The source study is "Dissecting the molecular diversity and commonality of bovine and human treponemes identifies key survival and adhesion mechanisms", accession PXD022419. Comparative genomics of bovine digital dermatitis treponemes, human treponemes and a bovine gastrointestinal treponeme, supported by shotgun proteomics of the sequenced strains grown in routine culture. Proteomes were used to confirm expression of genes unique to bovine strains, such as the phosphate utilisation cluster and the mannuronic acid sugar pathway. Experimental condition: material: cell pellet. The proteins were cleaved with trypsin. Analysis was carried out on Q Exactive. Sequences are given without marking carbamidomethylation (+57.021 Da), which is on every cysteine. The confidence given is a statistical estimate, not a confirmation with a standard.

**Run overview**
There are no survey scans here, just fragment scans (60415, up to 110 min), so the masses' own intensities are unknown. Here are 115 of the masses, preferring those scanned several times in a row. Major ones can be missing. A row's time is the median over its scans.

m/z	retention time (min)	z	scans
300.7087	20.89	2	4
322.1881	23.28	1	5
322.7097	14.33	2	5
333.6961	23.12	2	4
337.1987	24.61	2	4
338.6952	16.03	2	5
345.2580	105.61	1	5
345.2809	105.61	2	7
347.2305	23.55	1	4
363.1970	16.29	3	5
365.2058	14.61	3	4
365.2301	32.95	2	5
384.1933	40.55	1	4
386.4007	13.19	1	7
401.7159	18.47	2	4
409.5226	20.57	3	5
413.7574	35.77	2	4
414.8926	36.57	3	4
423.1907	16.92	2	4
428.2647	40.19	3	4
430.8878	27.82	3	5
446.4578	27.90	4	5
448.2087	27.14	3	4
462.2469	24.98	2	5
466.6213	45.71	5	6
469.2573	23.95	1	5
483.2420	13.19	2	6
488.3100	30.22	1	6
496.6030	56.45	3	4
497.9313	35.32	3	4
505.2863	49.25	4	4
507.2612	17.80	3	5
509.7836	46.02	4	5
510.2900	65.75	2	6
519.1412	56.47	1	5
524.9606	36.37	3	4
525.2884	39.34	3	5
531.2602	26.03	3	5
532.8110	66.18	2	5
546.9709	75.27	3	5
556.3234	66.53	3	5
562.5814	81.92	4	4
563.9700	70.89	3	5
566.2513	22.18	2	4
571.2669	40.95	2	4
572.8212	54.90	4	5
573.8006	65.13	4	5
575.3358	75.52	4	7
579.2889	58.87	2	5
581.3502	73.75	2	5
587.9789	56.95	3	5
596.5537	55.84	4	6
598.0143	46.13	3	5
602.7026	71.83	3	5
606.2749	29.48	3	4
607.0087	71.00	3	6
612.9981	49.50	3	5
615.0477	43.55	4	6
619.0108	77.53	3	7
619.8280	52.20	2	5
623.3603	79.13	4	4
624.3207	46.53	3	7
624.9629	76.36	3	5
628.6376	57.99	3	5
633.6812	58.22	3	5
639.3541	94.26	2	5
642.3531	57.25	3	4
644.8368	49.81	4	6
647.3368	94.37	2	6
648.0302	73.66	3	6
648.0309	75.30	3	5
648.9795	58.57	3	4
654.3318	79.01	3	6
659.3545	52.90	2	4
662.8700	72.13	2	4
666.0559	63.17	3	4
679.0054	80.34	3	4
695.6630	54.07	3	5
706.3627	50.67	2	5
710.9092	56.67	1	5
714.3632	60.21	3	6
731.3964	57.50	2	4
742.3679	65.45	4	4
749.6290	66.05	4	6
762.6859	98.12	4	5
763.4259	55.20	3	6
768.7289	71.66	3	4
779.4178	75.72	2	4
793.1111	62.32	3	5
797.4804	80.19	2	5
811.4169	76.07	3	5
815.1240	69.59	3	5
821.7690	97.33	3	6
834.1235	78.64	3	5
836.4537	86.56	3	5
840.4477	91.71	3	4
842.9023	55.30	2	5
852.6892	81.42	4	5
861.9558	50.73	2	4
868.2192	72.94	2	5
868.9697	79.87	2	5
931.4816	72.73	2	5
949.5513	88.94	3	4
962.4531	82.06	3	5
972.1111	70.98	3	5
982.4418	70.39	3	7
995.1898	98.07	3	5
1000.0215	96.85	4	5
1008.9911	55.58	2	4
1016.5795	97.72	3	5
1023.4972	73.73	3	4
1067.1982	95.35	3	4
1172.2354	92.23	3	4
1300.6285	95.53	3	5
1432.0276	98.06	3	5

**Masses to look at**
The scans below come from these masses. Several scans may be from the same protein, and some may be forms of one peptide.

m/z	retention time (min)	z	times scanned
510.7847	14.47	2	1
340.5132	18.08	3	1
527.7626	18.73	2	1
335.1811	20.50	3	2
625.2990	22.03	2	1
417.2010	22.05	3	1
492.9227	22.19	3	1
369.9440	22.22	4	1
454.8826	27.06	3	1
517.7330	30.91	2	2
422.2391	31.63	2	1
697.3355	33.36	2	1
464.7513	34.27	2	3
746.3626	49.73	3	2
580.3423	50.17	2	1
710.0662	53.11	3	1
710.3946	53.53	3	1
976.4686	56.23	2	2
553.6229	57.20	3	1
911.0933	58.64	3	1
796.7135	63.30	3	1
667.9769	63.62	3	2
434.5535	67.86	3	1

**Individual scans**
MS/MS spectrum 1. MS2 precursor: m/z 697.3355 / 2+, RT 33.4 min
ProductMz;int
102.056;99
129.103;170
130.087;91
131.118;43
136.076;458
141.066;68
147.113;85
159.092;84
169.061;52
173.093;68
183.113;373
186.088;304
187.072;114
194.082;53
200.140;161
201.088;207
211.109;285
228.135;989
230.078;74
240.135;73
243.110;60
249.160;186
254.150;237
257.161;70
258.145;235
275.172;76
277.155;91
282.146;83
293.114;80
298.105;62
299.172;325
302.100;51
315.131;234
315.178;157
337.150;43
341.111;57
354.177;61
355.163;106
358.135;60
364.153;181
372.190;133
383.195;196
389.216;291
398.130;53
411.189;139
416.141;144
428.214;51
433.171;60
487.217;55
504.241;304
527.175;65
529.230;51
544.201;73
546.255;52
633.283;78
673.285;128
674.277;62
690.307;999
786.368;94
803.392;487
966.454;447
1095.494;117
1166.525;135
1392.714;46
Top hit: LNAEYIGEDNQK (confidence 99%)
From: Threonine--tRNA ligase (thrS, A0A0B7GZ01, Treponema phagedenis)
Fragment ions: E immonium at 102.056; y1-H2O at 129.103; y1-NH3 at 130.087; Y immonium at 136.076; y1 at 147.113; int GE-H2O at 169.061; int AE-CO at 173.093; int NA at 186.088; int GE at 187.072; a2 at 200.140; int AE at 201.088; b2-NH3 at 211.109; b2 at 228.135; int DN at 230.078; int NQ at 243.110; int YI-CO at 249.160; y2-H2O at 257.161; y2-NH3 at 258.145; y2 at 275.172; int YI at 277.155; b3-NH3 at 282.146; int EY at 293.114; b3 at 299.172; int GED at 302.100; int NAE at 315.131; int DNQ at 358.135; int AEY at 364.153; y3-NH3 at 372.190; y3 at 389.216; b4-NH3 at 411.189; int GEDN at 416.141; b4 at 428.214; y4-NH3 at 487.217; y4 at 504.241; y5 at 633.283; y6-NH3 at 673.285; y6 at 690.307; y7-NH3 at 786.368; y7 at 803.392; y8 at 966.454; y9 at 1095.494; y10 at 1166.525

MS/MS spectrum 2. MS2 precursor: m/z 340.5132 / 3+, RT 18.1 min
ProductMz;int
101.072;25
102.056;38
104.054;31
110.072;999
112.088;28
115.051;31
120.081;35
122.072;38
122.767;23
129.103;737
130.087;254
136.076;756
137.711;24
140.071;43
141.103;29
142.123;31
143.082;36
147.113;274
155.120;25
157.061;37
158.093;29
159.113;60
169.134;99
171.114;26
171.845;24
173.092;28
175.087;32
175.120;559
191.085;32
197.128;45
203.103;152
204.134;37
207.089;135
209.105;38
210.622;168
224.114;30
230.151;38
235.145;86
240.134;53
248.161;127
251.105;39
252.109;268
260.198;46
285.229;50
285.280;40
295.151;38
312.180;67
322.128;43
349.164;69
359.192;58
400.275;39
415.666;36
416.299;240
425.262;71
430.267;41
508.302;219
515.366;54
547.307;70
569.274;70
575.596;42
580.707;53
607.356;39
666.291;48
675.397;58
Top hit: HNPVM[Oxidation]LHR (confidence 90%)
From: Threonine--tRNA ligase (thrS, A0A0B7GZ01, Treponema phagedenis)
Fragment ions: M immonium at 104.054; H immonium at 110.072; R-NH3 immonium at 112.088; y1-NH3 at 158.093; b3²⁺ at 175.087; y1 at 175.120; a2 at 224.114; b2 at 252.109; y2-NH3 at 295.151; y2 at 312.180; b3 at 349.164; y3 at 425.262; y4-CH4SO at 508.302

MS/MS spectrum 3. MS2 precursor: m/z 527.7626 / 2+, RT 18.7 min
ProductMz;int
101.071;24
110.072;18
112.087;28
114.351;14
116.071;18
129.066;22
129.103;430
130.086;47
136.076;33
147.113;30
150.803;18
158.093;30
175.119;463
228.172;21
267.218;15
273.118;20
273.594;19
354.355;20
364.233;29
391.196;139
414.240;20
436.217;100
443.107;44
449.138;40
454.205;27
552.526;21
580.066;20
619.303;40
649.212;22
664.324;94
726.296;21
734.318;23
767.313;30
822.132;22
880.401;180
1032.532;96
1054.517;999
Top hit: VKADIDTDR, carrying a sodium ion in place of a proton (+21.982 Da) at an undetermined site (confidence 90%)
From: Threonine--tRNA ligase (thrS, A0A0B7GZ01, Treponema phagedenis)
Fragment ions: R-NH3 immonium at 112.087; y1-NH3 at 158.093; y1 at 175.119; b2 at 228.172; y2-NH3 at 273.118; y3 at 391.196; b4 at 436.217; y5 at 619.303; b6 at 664.324; b8 at 880.401; p at 1054.517

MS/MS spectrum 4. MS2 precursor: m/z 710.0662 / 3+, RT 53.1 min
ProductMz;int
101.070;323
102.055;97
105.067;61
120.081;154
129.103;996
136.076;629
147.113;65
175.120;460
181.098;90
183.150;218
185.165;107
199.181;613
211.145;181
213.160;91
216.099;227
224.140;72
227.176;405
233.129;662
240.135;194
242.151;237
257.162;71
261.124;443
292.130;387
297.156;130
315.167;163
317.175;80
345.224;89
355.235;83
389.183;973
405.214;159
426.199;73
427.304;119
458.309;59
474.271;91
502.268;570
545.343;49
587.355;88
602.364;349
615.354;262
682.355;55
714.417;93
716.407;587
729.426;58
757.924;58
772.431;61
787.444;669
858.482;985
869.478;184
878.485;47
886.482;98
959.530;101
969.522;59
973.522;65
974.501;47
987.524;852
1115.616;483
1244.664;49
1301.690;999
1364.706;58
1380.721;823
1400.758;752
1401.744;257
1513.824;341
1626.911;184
Top hit: IPYQLIVGEKEAANGSLAVR (confidence 99%)
From: Threonine--tRNA ligase (thrS, A0A0B7GZ01, Treponema phagedenis)
Fragment ions: Q immonium at 101.070; E immonium at 102.055; Y immonium at 136.076; y1 at 175.120; a2 at 183.150; int IV-CO at 185.165; int LI-CO at 199.181; b2 at 211.145; int IV at 213.160; int LI at 227.176; int PY-CO at 233.129; int QL at 242.151; y2-NH3 at 257.162; int PY at 261.124; int YQ at 292.130; int GEK-H2O at 297.156; int GEK at 315.167; y3 at 345.224; int QLI at 355.235; int PYQ at 389.183; int YQL at 405.214; y4 at 458.309; a4 at 474.271; b4 at 502.268; y5 at 545.343; a5 at 587.355; y6 at 602.364; b5 at 615.354; int PYQLIV at 714.417; y7 at 716.407; y8 at 787.444; y9 at 858.482; y17-NH3²⁺ at 869.478; y18²⁺ at 959.530; y10-H2O at 969.522; y10 at 987.524; y11 at 1115.616; y12 at 1244.664; y13 at 1301.690; y14 at 1400.758; y15 at 1513.824; y16 at 1626.911

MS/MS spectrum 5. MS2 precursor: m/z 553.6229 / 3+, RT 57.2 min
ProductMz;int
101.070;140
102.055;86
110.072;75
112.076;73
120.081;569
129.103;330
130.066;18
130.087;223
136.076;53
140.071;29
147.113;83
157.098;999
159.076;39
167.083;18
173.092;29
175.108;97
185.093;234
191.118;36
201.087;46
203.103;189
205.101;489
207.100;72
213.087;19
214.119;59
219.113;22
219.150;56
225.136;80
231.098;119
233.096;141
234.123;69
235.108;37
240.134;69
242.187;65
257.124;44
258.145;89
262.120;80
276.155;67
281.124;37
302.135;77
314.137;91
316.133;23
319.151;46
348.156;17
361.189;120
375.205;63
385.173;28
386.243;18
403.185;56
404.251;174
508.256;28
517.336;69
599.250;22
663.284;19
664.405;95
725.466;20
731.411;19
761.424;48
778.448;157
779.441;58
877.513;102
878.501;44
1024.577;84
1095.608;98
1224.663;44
Top hit: TMTTEAFVNFIKEK (confidence 99%)
From: Threonine--tRNA ligase (thrS, A0A0B7GZ01, Treponema phagedenis)
Fragment ions: E immonium at 102.055; F immonium at 120.081; y1-H2O at 129.103; y2-NH3²⁺ at 130.066; y1-NH3 at 130.087; y1 at 147.113; a2 at 205.101; b2 at 233.096; y2-H2O at 258.145; y2 at 276.155; int TEA at 302.135; b3-H2O at 316.133; int EAF at 348.156; int FVN at 361.189; int NFI at 375.205; y3-H2O at 386.243; int TTEA at 403.185; y3 at 404.251; int FVNF at 508.256; y4 at 517.336; y5 at 664.405; y6-NH3 at 761.424; y6 at 778.448; y7 at 877.513; y8 at 1024.577; y9 at 1095.608; y10 at 1224.663

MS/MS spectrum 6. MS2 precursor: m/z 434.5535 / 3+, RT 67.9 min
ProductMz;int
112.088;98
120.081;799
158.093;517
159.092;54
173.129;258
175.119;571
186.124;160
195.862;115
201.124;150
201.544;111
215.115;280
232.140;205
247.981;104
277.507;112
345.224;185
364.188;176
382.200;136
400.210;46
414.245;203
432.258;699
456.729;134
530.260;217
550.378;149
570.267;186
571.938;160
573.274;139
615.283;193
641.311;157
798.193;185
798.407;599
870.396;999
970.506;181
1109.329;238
Top hit: LEFTLIDSLGR with a calcium ion in place of two protons (+37.947 Da); the site is not settled (confidence 90%)
From: Threonine--tRNA ligase (thrS, A0A0B7GZ01, Treponema phagedenis)
Fragment ions: R-NH3 immonium at 112.088; F immonium at 120.081; y1-NH3 at 158.093; int SL-CO at 173.129; y1 at 175.119; int SL at 201.124; y2-NH3 at 215.115; y2 at 232.140; y3 at 345.224; y4-H2O at 414.245; y4 at 432.258; y8²⁺ at 456.729; y9²⁺ at 530.260; b7 at 870.396

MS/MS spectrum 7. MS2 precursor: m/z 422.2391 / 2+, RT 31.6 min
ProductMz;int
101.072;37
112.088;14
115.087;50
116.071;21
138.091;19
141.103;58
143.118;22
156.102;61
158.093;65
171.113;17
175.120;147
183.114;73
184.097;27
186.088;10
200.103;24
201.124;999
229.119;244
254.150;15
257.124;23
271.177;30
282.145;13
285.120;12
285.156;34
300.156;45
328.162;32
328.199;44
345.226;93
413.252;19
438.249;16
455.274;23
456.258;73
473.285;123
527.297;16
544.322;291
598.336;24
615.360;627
Top hit: DLAAQGLR (confidence 99%)
From: Threonine--tRNA ligase (thrS, A0A0B7GZ01, Treponema phagedenis)
Fragment ions: Q immonium at 101.072; R-NH3 immonium at 112.088; int GL-CO at 143.118; y1-NH3 at 158.093; int GL at 171.113; y1 at 175.120; int QG at 186.088; int AQ at 200.103; a2 at 201.124; b2 at 229.119; int AQG at 257.124; y2-NH3 at 271.177; b3-H2O at 282.145; b3 at 300.156; int AAQG at 328.162; y3-NH3 at 328.199; y3 at 345.226; y4-H2O at 455.274; y4-NH3 at 456.258; y4 at 473.285; y5-NH3 at 527.297; y5 at 544.322; y6-NH3 at 598.336; y6 at 615.360

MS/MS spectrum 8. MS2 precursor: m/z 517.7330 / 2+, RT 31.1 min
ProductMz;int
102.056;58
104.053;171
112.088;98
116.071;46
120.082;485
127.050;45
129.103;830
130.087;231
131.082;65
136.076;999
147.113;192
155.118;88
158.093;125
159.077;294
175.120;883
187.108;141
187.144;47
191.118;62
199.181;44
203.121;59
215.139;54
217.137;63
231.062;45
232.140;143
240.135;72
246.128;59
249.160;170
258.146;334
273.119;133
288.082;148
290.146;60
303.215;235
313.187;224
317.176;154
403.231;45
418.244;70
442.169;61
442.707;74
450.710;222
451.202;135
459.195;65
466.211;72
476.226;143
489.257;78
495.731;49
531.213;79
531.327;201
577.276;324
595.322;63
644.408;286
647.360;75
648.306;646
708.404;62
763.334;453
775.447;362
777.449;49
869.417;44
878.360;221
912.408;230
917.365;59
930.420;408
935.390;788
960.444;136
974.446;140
Top hit: VGDDATWDR (confidence 99%)
From: Threonine--tRNA ligase (thrS, A0A0B7GZ01, Treponema phagedenis)
Fragment ions: R-NH3 immonium at 112.088; a2 at 129.103; y1-NH3 at 158.093; y1 at 175.120; y2-NH3 at 273.119; int GDD at 288.082; y2 at 290.146; y3-NH3 at 459.195; y3 at 476.226; y4 at 577.276; y5 at 648.306; y6 at 763.334; y7 at 878.360; y8-H2O at 917.365; y8 at 935.390
Probably mixed in: TGVMLIDRK/2 at m/z 516.80, with y1 at 147.113; b2 at 159.077; b3 at 258.146; y2 at 303.215; y3 at 418.244; y4 at 531.327; y5 at 644.408; y6 at 775.447

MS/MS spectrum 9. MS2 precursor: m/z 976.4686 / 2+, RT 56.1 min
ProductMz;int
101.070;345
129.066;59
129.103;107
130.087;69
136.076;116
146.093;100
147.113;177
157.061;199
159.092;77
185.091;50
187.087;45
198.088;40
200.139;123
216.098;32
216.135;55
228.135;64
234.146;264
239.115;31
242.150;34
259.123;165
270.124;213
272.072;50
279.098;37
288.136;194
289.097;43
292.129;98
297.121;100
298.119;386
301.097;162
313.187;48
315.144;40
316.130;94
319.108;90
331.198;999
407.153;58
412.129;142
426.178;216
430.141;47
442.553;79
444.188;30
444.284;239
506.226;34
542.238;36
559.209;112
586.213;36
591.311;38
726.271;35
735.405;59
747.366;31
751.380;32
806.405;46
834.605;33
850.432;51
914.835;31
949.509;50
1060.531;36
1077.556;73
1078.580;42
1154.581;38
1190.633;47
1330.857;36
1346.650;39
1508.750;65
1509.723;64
Top hit: EWQCGTIQVDYQLPSK (confidence 99%)
From: Threonine--tRNA ligase (thrS, A0A0B7GZ01, Treponema phagedenis)
Fragment ions: Q immonium at 101.070; y1-H2O at 129.103; y1-NH3 at 130.087; Y immonium at 136.076; y1 at 147.113; W immonium at 159.092; int PS at 185.091; int QV-CO at 200.139; y2-H2O at 216.135; int QV at 228.135; y2 at 234.146; int IQ at 242.150; int DY at 279.098; a2 at 288.136; int QC at 289.097; int YQ at 292.129; b2-H2O at 298.119; int CGT-H2O at 301.097; y3-H2O at 313.187; int WQ at 315.144; b2 at 316.130; int CGT at 319.108; y3 at 331.198; b3-H2O at 426.178; b3 at 444.188; y4 at 444.284; int QVDY at 506.226; b4-H2O at 586.213; y6 at 735.405; y7 at 850.432; y8 at 949.509; y9-NH3 at 1060.531; y9 at 1077.556; y10 at 1190.633; y13 at 1508.750

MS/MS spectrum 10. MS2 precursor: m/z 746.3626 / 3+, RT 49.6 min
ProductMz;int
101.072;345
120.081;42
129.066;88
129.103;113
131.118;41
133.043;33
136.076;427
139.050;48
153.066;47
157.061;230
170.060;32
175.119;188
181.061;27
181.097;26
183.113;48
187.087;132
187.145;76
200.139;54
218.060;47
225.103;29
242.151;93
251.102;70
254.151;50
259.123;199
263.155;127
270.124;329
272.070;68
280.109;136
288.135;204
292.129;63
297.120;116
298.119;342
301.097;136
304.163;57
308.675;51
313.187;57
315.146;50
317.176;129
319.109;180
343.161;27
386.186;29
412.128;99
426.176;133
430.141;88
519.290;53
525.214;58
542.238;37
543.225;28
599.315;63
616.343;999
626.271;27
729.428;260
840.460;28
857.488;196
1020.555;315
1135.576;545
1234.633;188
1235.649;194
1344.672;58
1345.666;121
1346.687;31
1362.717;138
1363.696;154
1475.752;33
Relative to scan 9, this peptide measures about 285.14 Da heavier. Moved by the same mass: that scan's y2 to 519.290 (y4 here), y3 to 616.343 (y5 here), y4 to 729.428 (y6 here), y6 to 1020.555 (y8 here), y7 to 1135.576 (y9 here).
Top hit: EWQCGTIQVDYQLPSKER (confidence 99%)
From: Threonine--tRNA ligase (thrS, A0A0B7GZ01, Treponema phagedenis)
Fragment ions: Q immonium at 101.072; C(cam) immonium at 133.043; Y immonium at 136.076; y1 at 175.119; int CG at 218.060; int IQ at 242.151; a2 at 288.135; int YQ at 292.129; b2-H2O at 298.119; int CGT-H2O at 301.097; y2 at 304.163; y5²⁺ at 308.675; int PSK at 313.187; int WQ at 315.146; int CGT at 319.109; int QVD at 343.161; b3-H2O at 426.176; y4 at 519.290; y5-NH3 at 599.315; y5 at 616.343; y6 at 729.428; y7-NH3 at 840.460; y7 at 857.488; y8 at 1020.555; y9 at 1135.576; y11-NH3 at 1345.666; y11 at 1362.717

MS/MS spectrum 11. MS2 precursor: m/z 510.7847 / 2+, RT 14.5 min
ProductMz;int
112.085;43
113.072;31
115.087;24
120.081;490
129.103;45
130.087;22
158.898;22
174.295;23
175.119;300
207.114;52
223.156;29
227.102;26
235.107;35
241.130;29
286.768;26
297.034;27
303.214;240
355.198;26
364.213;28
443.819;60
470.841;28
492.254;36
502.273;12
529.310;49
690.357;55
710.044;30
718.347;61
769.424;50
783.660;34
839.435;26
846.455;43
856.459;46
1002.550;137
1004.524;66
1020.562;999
Top hit: FSTRPEKR (confidence 99%)
From: Threonine--tRNA ligase (thrS, A0A0B7GZ01, Treponema phagedenis)
Fragment ions: R-NH3 immonium at 112.085; F immonium at 120.081; y1 at 175.119; a2 at 207.114; int PE at 227.102; b2 at 235.107; y2 at 303.214; int PEK at 355.198; b4 at 492.254; p-NH3²⁺ at 502.273; y4 at 529.310; a6 at 690.357; b6 at 718.347; y6-NH3 at 769.424; b7 at 846.455; y7-NH3 at 856.459; p at 1020.562

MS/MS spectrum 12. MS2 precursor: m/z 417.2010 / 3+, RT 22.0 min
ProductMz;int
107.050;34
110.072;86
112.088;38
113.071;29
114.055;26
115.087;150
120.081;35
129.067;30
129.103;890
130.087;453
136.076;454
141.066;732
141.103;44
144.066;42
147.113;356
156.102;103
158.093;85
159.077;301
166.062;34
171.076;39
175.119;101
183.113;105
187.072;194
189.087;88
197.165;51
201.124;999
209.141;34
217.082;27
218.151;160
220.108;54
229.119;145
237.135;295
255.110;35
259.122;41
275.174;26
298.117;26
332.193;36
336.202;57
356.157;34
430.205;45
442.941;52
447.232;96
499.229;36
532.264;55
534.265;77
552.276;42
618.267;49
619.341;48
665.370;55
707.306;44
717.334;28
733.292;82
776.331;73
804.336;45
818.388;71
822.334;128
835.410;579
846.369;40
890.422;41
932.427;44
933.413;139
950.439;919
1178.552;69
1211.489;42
Top hit: ADIDTDRMNAK (confidence 99%)
From: Threonine--tRNA ligase (thrS, A0A0B7GZ01, Treponema phagedenis)
Fragment ions: R-NH3 immonium at 112.088; y1-H2O at 129.103; y1-NH3 at 130.087; y1 at 147.113; a2 at 159.077; b2 at 187.072; int DT-CO at 189.087; y2-NH3 at 201.124; int DT at 217.082; y2 at 218.151; int DI at 229.119; y3 at 332.193; y9²⁺ at 532.264; y5 at 619.341; y6-NH3 at 717.334; y7-NH3 at 818.388; y7 at 835.410; y8-H2O at 932.427; y8-NH3 at 933.413; y8 at 950.439; y10 at 1178.552
Probably mixed in: VHVTDYSNASR/3 at m/z 416.87, with y1 at 175.119; b2 at 237.135; b3 at 336.202; y4 at 447.232; y5 at 534.265; b5 at 552.276

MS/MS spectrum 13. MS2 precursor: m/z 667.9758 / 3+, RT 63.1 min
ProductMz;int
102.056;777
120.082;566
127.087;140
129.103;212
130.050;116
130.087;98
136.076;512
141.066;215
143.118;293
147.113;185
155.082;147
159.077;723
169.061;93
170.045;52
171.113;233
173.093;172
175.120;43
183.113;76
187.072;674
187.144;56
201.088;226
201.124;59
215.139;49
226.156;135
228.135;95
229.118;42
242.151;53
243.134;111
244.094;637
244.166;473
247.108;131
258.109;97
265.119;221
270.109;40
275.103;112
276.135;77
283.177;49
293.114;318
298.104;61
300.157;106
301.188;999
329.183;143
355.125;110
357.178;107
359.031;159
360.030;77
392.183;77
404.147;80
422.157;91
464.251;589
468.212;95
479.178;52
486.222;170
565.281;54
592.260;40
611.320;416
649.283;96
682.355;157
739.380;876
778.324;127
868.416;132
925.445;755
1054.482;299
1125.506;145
Top hit: DAGLEYEVAEGEGAFYGPK (confidence 99%)
From: Threonine--tRNA ligase (thrS, A0A0B7GZ01, Treponema phagedenis)
Fragment ions: E immonium at 102.056; F immonium at 120.082; int GP-CO at 127.087; y1-H2O at 129.103; y1-NH3 at 130.087; Y immonium at 136.076; int GL-CO at 143.118; y1 at 147.113; int GP at 155.082; a2 at 159.077; b2-H2O at 169.061; int GL at 171.113; int AE-CO at 173.093; b2 at 187.072; int AE at 201.088; int EV-CO at 201.124; int LE-CO at 215.139; y2-H2O at 226.156; int EV at 229.118; int AGL at 242.151; int LE at 243.134; b3 at 244.094; y2 at 244.166; int AEG at 258.109; int EY-CO at 265.119; int EY-H2O at 275.103; int GAF at 276.135; y3-H2O at 283.177; int EY at 293.114; int GLE at 300.157; y3 at 301.188; a4 at 329.183; b4 at 357.178; int YEV at 392.183; int EYE-H2O at 404.147; int EYE at 422.157; y4 at 464.251; b5-H2O at 468.212; b5 at 486.222; y5 at 611.320; b6 at 649.283; y6 at 682.355; y7 at 739.380; b7 at 778.324; y8 at 868.416; y9 at 925.445; y10 at 1054.482

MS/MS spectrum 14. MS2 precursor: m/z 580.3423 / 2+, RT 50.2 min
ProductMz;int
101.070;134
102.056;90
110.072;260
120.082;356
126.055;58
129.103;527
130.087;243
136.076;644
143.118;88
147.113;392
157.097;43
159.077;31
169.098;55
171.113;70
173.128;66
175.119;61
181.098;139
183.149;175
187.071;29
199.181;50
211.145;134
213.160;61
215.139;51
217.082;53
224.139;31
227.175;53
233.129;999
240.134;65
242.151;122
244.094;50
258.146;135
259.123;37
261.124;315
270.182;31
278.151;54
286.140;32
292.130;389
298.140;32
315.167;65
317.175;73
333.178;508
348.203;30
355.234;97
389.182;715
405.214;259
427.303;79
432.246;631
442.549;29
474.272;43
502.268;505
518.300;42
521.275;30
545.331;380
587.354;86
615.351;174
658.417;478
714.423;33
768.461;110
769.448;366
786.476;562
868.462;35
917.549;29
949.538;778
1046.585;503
Relative to scan 4, the neutral mass is about 968.51 Da lighter. Recurring here: that scan's b2, b4 and b5. Moved by the same mass: that scan's y11 to 147.113 (y1 here), y13 to 333.178 (y3 here), y14 to 432.246 (y4 here), y15 to 545.331 (y5 here), y16 to 658.417 (y6 here).
Top hit: IPYQLIVGEK (confidence 99%)
From: Threonine--tRNA ligase (thrS, A0A0B7GZ01, Treponema phagedenis)
Fragment ions: Q immonium at 101.070; E immonium at 102.056; y1-H2O at 129.103; y1-NH3 at 130.087; Y immonium at 136.076; y1 at 147.113; int VG at 157.097; int GE-CO at 159.077; a2 at 183.149; int GE at 187.071; int LI-CO at 199.181; b2 at 211.145; int IV at 213.160; int LI at 227.175; int PY-CO at 233.129; int QL at 242.151; y2-H2O at 258.146; int PY at 261.124; int IVG at 270.182; int VGE at 286.140; int YQ at 292.130; y3-H2O at 315.167; y3 at 333.178; int QLI at 355.234; int PYQ at 389.182; int YQL at 405.214; y4 at 432.246; a4 at 474.272; b4 at 502.268; int YQLI at 518.300; y5 at 545.331; a5 at 587.354; b5 at 615.351; y6 at 658.417; int PYQLIV at 714.423; y7-H2O at 768.461; y7-NH3 at 769.448; y7 at 786.476; y8 at 949.538; y9 at 1046.585

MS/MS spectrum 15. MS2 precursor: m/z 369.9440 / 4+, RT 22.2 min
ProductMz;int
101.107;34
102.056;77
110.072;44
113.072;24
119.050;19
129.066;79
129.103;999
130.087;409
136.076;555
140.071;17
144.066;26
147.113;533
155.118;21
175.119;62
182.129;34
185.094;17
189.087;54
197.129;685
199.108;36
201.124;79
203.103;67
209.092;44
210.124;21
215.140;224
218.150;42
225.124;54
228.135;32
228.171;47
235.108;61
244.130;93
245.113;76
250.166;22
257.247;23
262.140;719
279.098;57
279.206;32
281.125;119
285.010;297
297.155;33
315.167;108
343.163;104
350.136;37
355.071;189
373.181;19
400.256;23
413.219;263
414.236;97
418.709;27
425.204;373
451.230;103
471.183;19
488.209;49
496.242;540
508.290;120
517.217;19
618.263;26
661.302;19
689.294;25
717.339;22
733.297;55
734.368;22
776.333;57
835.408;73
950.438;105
Relative to scan 12, this peptide measures about 227.17 Da heavier. The peaks in common include scan 12's y1, y2, y7 and y8. Shifted by that mass: that scan's b2 to 414.236 (b4 here).
Top hit: VKADIDTDRMNAK (confidence 99%)
From: Threonine--tRNA ligase (thrS, A0A0B7GZ01, Treponema phagedenis)
Fragment ions: K immonium at 101.107; y1-H2O at 129.103; y1-NH3 at 130.087; y1 at 147.113; b4-NH3²⁺ at 199.108; y2-NH3 at 201.124; y2 at 218.150; b2 at 228.171; y3-NH3 at 315.167; b4 at 414.236; y6-NH3 at 717.339; y6 at 734.368; y7 at 835.408; y8 at 950.438

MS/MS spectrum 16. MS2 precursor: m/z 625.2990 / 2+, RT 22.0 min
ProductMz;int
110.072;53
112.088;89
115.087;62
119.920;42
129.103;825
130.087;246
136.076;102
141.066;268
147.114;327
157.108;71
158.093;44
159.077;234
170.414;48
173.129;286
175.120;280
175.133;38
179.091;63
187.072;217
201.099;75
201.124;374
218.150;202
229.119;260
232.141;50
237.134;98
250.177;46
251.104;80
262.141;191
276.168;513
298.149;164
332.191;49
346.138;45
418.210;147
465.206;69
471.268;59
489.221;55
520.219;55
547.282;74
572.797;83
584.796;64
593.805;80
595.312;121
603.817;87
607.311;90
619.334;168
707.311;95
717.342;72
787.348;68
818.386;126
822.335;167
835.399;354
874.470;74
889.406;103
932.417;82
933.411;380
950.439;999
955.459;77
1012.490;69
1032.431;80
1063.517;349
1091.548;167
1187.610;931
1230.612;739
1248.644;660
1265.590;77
Same neutral mass as scan 12, at another charge and at about the same time. Shared peaks include that scan's b2, y1, y2, y3, y5, y7 and y8.
Top hit: ADIDTDRMNAK (confidence 99%)
From: Threonine--tRNA ligase (thrS, A0A0B7GZ01, Treponema phagedenis)
Fragment ions: R-NH3 immonium at 112.088; y1-H2O at 129.103; y1-NH3 at 130.087; y1 at 147.114; a2 at 159.077; b2 at 187.072; y2-NH3 at 201.124; y2 at 218.150; y3 at 332.191; y7²⁺ at 418.210; y5 at 619.334; y6-NH3 at 717.342; b7 at 787.348; y7-NH3 at 818.386; y7 at 835.399; y8-H2O at 932.417; y8-NH3 at 933.411; y8 at 950.439; b9 at 1032.431; y9 at 1063.517

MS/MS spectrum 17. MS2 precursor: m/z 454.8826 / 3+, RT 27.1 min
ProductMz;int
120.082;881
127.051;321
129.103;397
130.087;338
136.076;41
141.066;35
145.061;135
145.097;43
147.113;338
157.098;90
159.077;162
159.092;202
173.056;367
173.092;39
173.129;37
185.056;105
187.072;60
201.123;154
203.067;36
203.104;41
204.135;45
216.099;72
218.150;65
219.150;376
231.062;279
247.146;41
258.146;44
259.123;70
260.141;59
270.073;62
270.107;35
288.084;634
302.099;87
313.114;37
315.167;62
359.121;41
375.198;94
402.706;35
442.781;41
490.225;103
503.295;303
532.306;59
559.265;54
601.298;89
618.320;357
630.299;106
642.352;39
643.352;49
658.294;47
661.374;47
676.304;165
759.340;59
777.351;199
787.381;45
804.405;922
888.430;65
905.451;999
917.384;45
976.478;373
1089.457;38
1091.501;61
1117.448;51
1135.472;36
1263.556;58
Relative to scan 8, this peptide measures about 328.17 Da heavier. Moved by the same mass: that scan's y1 to 503.295 (y4 here), y2 to 618.320 (y5 here), y3 to 804.405 (y6 here), y4 to 905.451 (y7 here), y5 to 976.478 (y8 here).
Top hit: VGDDATWDRAEK (confidence 99%)
From: Threonine--tRNA ligase (thrS, A0A0B7GZ01, Treponema phagedenis)
Fragment ions: a2 at 129.103; y1-NH3 at 130.087; int GD-CO at 145.061; int AT-CO at 145.097; y1 at 147.113; b2 at 157.098; int DA-CO at 159.077; W immonium at 159.092; int GD at 173.056; int AT at 173.092; int DA at 187.072; int DD-CO at 203.067; int DD at 231.062; y2-H2O at 258.146; int GDD at 288.084; int DDA at 302.099; int GDDA at 359.121; y6²⁺ at 402.706; y4 at 503.295; int TWDR at 559.265; y5-NH3 at 601.298; y5 at 618.320; y6-NH3 at 787.381; y6 at 804.405; y7-NH3 at 888.430; y7 at 905.451; y8 at 976.478; y9 at 1091.501; y11 at 1263.556

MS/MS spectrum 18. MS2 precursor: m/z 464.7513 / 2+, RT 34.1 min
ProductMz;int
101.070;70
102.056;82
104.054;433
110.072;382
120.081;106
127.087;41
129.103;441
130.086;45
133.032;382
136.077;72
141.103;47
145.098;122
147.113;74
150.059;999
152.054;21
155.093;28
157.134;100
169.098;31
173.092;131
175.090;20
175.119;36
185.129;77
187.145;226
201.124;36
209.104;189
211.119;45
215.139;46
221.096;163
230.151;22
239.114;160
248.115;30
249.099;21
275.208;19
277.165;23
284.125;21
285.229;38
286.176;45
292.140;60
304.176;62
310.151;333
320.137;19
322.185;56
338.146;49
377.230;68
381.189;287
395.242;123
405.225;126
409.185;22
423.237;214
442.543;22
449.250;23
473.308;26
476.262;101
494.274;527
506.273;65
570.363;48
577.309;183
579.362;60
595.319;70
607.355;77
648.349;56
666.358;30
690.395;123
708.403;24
Top hit: IATHAITAM (confidence 99%)
From: Threonine--tRNA ligase (thrS, A0A0B7GZ01, Treponema phagedenis)
Fragment ions: M immonium at 104.054; H immonium at 110.072; int AT-CO at 145.098; y1 at 150.059; a2 at 157.134; int AT at 173.092; b2 at 185.129; int IT-CO at 187.145; int HA at 209.104; int TH-CO at 211.119; int IT at 215.139; y2 at 221.096; int TH at 239.114; b3 at 286.176; int ATH-H2O at 292.140; b6²⁺ at 304.176; int ATH at 310.151; int HAI at 322.185; int ATHA at 381.189; a4 at 395.242; b4-H2O at 405.225; b4 at 423.237; b5-H2O at 476.262; b5 at 494.274; y5 at 506.273; a6 at 579.362; b6 at 607.355; b7-H2O at 690.395; b7 at 708.403

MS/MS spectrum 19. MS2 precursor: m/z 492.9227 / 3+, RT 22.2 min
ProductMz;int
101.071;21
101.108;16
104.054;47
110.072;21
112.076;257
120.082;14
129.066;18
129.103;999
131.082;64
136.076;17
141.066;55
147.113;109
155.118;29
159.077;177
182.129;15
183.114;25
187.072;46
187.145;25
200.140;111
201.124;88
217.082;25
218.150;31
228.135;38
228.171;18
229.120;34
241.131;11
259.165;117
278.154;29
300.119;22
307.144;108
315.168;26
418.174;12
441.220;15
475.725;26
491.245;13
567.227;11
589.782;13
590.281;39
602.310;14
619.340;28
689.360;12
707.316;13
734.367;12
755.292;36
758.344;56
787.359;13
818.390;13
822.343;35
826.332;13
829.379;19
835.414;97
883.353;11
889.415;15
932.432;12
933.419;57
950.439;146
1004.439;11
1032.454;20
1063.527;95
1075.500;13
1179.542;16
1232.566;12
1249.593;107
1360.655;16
Same neutral mass as scan 15, at another charge and at about the same time. Recurring here: that scan's b2, y1, y2, y6, y7 and y8.
Top hit: VKADIDTDRMNAK (confidence 99%)
From: Threonine--tRNA ligase (thrS, A0A0B7GZ01, Treponema phagedenis)
Fragment ions: K immonium at 101.108; M immonium at 104.054; y1-H2O at 129.103; y1 at 147.113; y2-H2O at 200.140; y2-NH3 at 201.124; y2 at 218.150; b2 at 228.171; y3-NH3 at 315.168; y8²⁺ at 475.725; y10²⁺ at 589.782; y5-NH3 at 602.310; y5 at 619.340; y6 at 734.367; y7-NH3 at 818.390; y7 at 835.414; y8-H2O at 932.432; y8-NH3 at 933.419; y8 at 950.439; y9 at 1063.527; y11-NH3 at 1232.566; y11 at 1249.593; y12-NH3 at 1360.655
Probably mixed in: TGAGMMECK/2 at m/z 492.70, with b2 at 159.077; y2 at 307.144; y4 at 567.227; y6 at 755.292; y7 at 826.332; y8 at 883.353

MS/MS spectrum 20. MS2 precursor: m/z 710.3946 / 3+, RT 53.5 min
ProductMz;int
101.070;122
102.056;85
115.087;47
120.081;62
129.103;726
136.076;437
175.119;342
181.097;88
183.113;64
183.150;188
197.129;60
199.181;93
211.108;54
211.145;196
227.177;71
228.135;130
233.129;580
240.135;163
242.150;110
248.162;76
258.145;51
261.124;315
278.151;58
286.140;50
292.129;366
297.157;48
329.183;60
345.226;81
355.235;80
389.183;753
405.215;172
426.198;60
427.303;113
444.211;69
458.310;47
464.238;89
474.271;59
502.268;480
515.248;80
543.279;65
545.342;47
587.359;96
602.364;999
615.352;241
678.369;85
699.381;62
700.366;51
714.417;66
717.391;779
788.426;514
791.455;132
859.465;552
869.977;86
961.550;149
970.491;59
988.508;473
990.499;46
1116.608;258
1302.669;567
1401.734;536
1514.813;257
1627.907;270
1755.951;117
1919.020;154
Against scan 4, the neutral mass is about 0.99 Da heavier. Recurring here: scan 4's b2, b4, b5, y1, y3, y4, y5 and y6. Moved by the same mass: scan 4's y7 to 717.391, y8 to 788.426, y9 to 859.465, y10 to 988.508, y11 to 1116.608.
Top hit: IPYQLIVGEKEAAN[Deamidated]GSLAVR (confidence 99%)
From: Threonine--tRNA ligase (thrS, A0A0B7GZ01, Treponema phagedenis)
Fragment ions: Q immonium at 101.070; E immonium at 102.056; Y immonium at 136.076; y1 at 175.119; a2 at 183.150; int LI-CO at 199.181; b2 at 211.145; int LI at 227.177; int PY-CO at 233.129; int EK-H2O at 240.135; int QL at 242.150; int EK at 258.145; int PY at 261.124; int VGE at 286.140; int YQ at 292.129; int KEA at 329.183; y3 at 345.226; int QLI at 355.235; int PYQ at 389.183; int YQL at 405.215; int GEKE at 444.211; y4 at 458.310; a4 at 474.271; b4 at 502.268; y5 at 545.342; a5 at 587.359; y6 at 602.364; b5 at 615.352; y7-H2O at 699.381; y7-NH3 at 700.366; int PYQLIV at 714.417; y7 at 717.391; y8 at 788.426; y9 at 859.465; y17-NH3²⁺ at 869.977; y10-H2O at 970.491; y10 at 988.508; y11 at 1116.608; y13 at 1302.669; y14 at 1401.734; y15 at 1514.813; y16 at 1627.907; y17 at 1755.951; y18 at 1919.020

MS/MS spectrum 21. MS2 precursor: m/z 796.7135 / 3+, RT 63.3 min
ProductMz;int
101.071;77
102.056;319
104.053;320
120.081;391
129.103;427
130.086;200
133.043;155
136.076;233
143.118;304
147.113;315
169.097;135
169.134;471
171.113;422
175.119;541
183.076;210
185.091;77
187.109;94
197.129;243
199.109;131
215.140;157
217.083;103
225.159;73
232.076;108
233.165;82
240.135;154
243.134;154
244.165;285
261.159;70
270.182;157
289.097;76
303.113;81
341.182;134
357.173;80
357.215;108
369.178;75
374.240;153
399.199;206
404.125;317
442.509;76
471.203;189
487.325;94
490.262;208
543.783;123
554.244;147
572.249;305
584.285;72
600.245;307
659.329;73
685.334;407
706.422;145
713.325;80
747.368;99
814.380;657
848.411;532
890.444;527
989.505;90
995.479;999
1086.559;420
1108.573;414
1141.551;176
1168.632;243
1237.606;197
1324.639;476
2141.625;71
Top hit: TPAACAIELEMDPVCQDIQVK (confidence 99%)
From: Xanthine dehydrogenase family protein molybdopterin-binding subunit (FUT82_16260, A0AAE6IWP8, Treponema phagedenis)
Fragment ions: Q immonium at 101.071; E immonium at 102.056; M immonium at 104.053; y1-H2O at 129.103; y1-NH3 at 130.086; C(cam) immonium at 133.043; y1 at 147.113; a2 at 171.113; b2 at 199.109; int PAA at 240.135; y4²⁺ at 244.165; int AAC at 303.113; b4 at 341.182; y3-NH3 at 357.215; y3 at 374.240; int CQD at 404.125; int PAACA at 471.203; y4 at 487.325; y9²⁺ at 543.783; b6-H2O at 554.244; b6 at 572.249; int PAACAI at 584.285; int PVCQD at 600.245; b7 at 685.334; int PVCQDI at 713.325; b8 at 814.380; y7 at 890.444; y8 at 989.505; y9 at 1086.559
Probably mixed in: GLVSEIFTQESIDR/2 at m/z 797.41, with y1 at 175.119; b3 at 270.182; y4 at 490.262; y6 at 747.368; y7 at 848.411; y8 at 995.479; y10 at 1237.606; y11 at 1324.639

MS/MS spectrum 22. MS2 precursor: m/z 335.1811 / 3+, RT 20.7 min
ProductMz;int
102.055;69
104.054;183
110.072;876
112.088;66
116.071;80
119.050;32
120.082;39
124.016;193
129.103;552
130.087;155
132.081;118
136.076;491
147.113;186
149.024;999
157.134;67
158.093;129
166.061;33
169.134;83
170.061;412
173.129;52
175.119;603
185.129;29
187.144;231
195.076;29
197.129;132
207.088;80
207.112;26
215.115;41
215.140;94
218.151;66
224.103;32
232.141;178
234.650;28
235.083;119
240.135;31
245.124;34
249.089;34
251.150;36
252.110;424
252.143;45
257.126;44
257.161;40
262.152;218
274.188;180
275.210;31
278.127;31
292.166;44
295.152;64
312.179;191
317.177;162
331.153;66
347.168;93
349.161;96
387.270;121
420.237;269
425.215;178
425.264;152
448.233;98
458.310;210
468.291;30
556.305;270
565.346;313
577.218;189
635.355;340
Compared with scan 2, the neutral mass is about 16.00 Da lighter. Shared peaks include scan 2's b2, b3, y1, y2 and y3.
Top hit: HNPVMLHR (confidence 99%)
From: Threonine--tRNA ligase (thrS, A0A0B7GZ01, Treponema phagedenis)
Fragment ions: M immonium at 104.054; H immonium at 110.072; R-NH3 immonium at 112.088; y1-NH3 at 158.093; y1 at 175.119; b2-NH3 at 235.083; b2 at 252.110; y2-NH3 at 295.152; y2 at 312.179; b3-H2O at 331.153; b3 at 349.161; a4 at 420.237; y3 at 425.264; b4 at 448.233; y4 at 556.305

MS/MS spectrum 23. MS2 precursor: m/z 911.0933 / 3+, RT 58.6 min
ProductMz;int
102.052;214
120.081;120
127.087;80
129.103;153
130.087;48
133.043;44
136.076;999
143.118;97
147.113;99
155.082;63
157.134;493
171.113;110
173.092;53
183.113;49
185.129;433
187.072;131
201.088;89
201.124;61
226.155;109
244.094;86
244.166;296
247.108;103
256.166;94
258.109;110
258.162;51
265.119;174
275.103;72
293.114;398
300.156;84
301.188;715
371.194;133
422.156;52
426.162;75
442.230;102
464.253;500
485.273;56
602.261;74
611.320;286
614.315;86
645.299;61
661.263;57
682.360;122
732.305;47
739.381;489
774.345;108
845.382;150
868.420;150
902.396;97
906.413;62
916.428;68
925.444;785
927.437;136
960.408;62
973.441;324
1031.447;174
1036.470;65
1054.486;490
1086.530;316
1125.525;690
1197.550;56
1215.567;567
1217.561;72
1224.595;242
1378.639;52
Against scan 13, this peptide measures about 729.35 Da heavier. Shared peaks include scan 13's y3, y4, y5, y6, y7, y8, y9 and y10. Shifted by that mass: scan 13's b2 to 916.428 (b9 here), b3 to 973.441 (b10 here), b4 to 1086.530 (b11 here), b5 to 1215.567 (b12 here), b6 to 1378.639 (b13 here).
Top hit: ALADACKDAGLEYEVAEGEGAFYGPK (confidence 99%)
From: Threonine--tRNA ligase (thrS, A0A0B7GZ01, Treponema phagedenis)
Fragment ions: F immonium at 120.081; int GP-CO at 127.087; y1-H2O at 129.103; y1-NH3 at 130.087; C(cam) immonium at 133.043; Y immonium at 136.076; int GL-CO at 143.118; y1 at 147.113; int GP at 155.082; a2 at 157.134; int GL at 171.113; int AE-CO at 173.092; b2 at 185.129; int AD at 187.072; int AE at 201.088; y2-H2O at 226.155; int DAG at 244.094; y2 at 244.166; b3 at 256.166; int ADA at 258.109; int EY-CO at 265.119; int EY-H2O at 275.103; int EY at 293.114; int LAD at 300.156; y3 at 301.188; b4 at 371.194; int EYE at 422.156; b5 at 442.230; y4 at 464.253; b6 at 602.261; y5 at 611.320; y6 at 682.360; y7 at 739.381; b8 at 845.382; y8 at 868.420; b9 at 916.428; y9 at 925.444; b10 at 973.441; y10-H2O at 1036.470; y10 at 1054.486; b11 at 1086.530; y11 at 1125.525; b12-H2O at 1197.550; b12 at 1215.567; y12 at 1224.595; b13 at 1378.639

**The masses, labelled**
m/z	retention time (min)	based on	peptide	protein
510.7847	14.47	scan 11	FSTRPEKR	thrS
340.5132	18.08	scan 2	HNPVM[Oxidation]LHR	thrS
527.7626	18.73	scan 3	VKADIDTDR with a sodium ion in place of a proton (+21.982 Da) (unlocalised)	thrS
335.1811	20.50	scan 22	HNPVMLHR	thrS
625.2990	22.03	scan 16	ADIDTDRMNAK	thrS
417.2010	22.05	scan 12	ADIDTDRMNAK	thrS
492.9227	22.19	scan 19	VKADIDTDRMNAK	thrS
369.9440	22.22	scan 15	VKADIDTDRMNAK	thrS
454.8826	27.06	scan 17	VGDDATWDRAEK	thrS
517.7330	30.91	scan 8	VGDDATWDR	thrS
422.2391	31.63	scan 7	DLAAQGLR	thrS
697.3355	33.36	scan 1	LNAEYIGEDNQK	thrS
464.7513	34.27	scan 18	IATHAITAM	thrS
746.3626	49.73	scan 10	EWQCGTIQVDYQLPSKER	thrS
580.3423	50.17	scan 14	IPYQLIVGEK	thrS
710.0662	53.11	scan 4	IPYQLIVGEKEAANGSLAVR	thrS
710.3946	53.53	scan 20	IPYQLIVGEKEAAN[Deamidated]GSLAVR	thrS
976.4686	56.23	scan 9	EWQCGTIQVDYQLPSK	thrS
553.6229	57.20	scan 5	TMTTEAFVNFIKEK	thrS
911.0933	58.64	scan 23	ALADACKDAGLEYEVAEGEGAFYGPK	thrS
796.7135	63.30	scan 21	TPAACAIELEMDPVCQDIQVK	Xanthine dehydrogenase family protein molybdopterin-binding subunit (A0AAE6IWP8)
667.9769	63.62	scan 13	DAGLEYEVAEGEGAFYGPK	thrS
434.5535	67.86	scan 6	LEFTLIDSLGR + a calcium ion in place of two protons (+37.947 Da) (site open)	thrS

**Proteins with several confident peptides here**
- Scans 1, 2, 3, 4, 5, 6, 7, 8, 9, 10, 11, 12, 13, 14, 15, 16, 17, 18, 19, 20, 22 and 23: 18 peptides of Threonine--tRNA ligase (thrS, A0A0B7GZ01, Treponema phagedenis). These scans cover residues 362-456, 505-525, 534-553 and 561-583 of its 583 residues.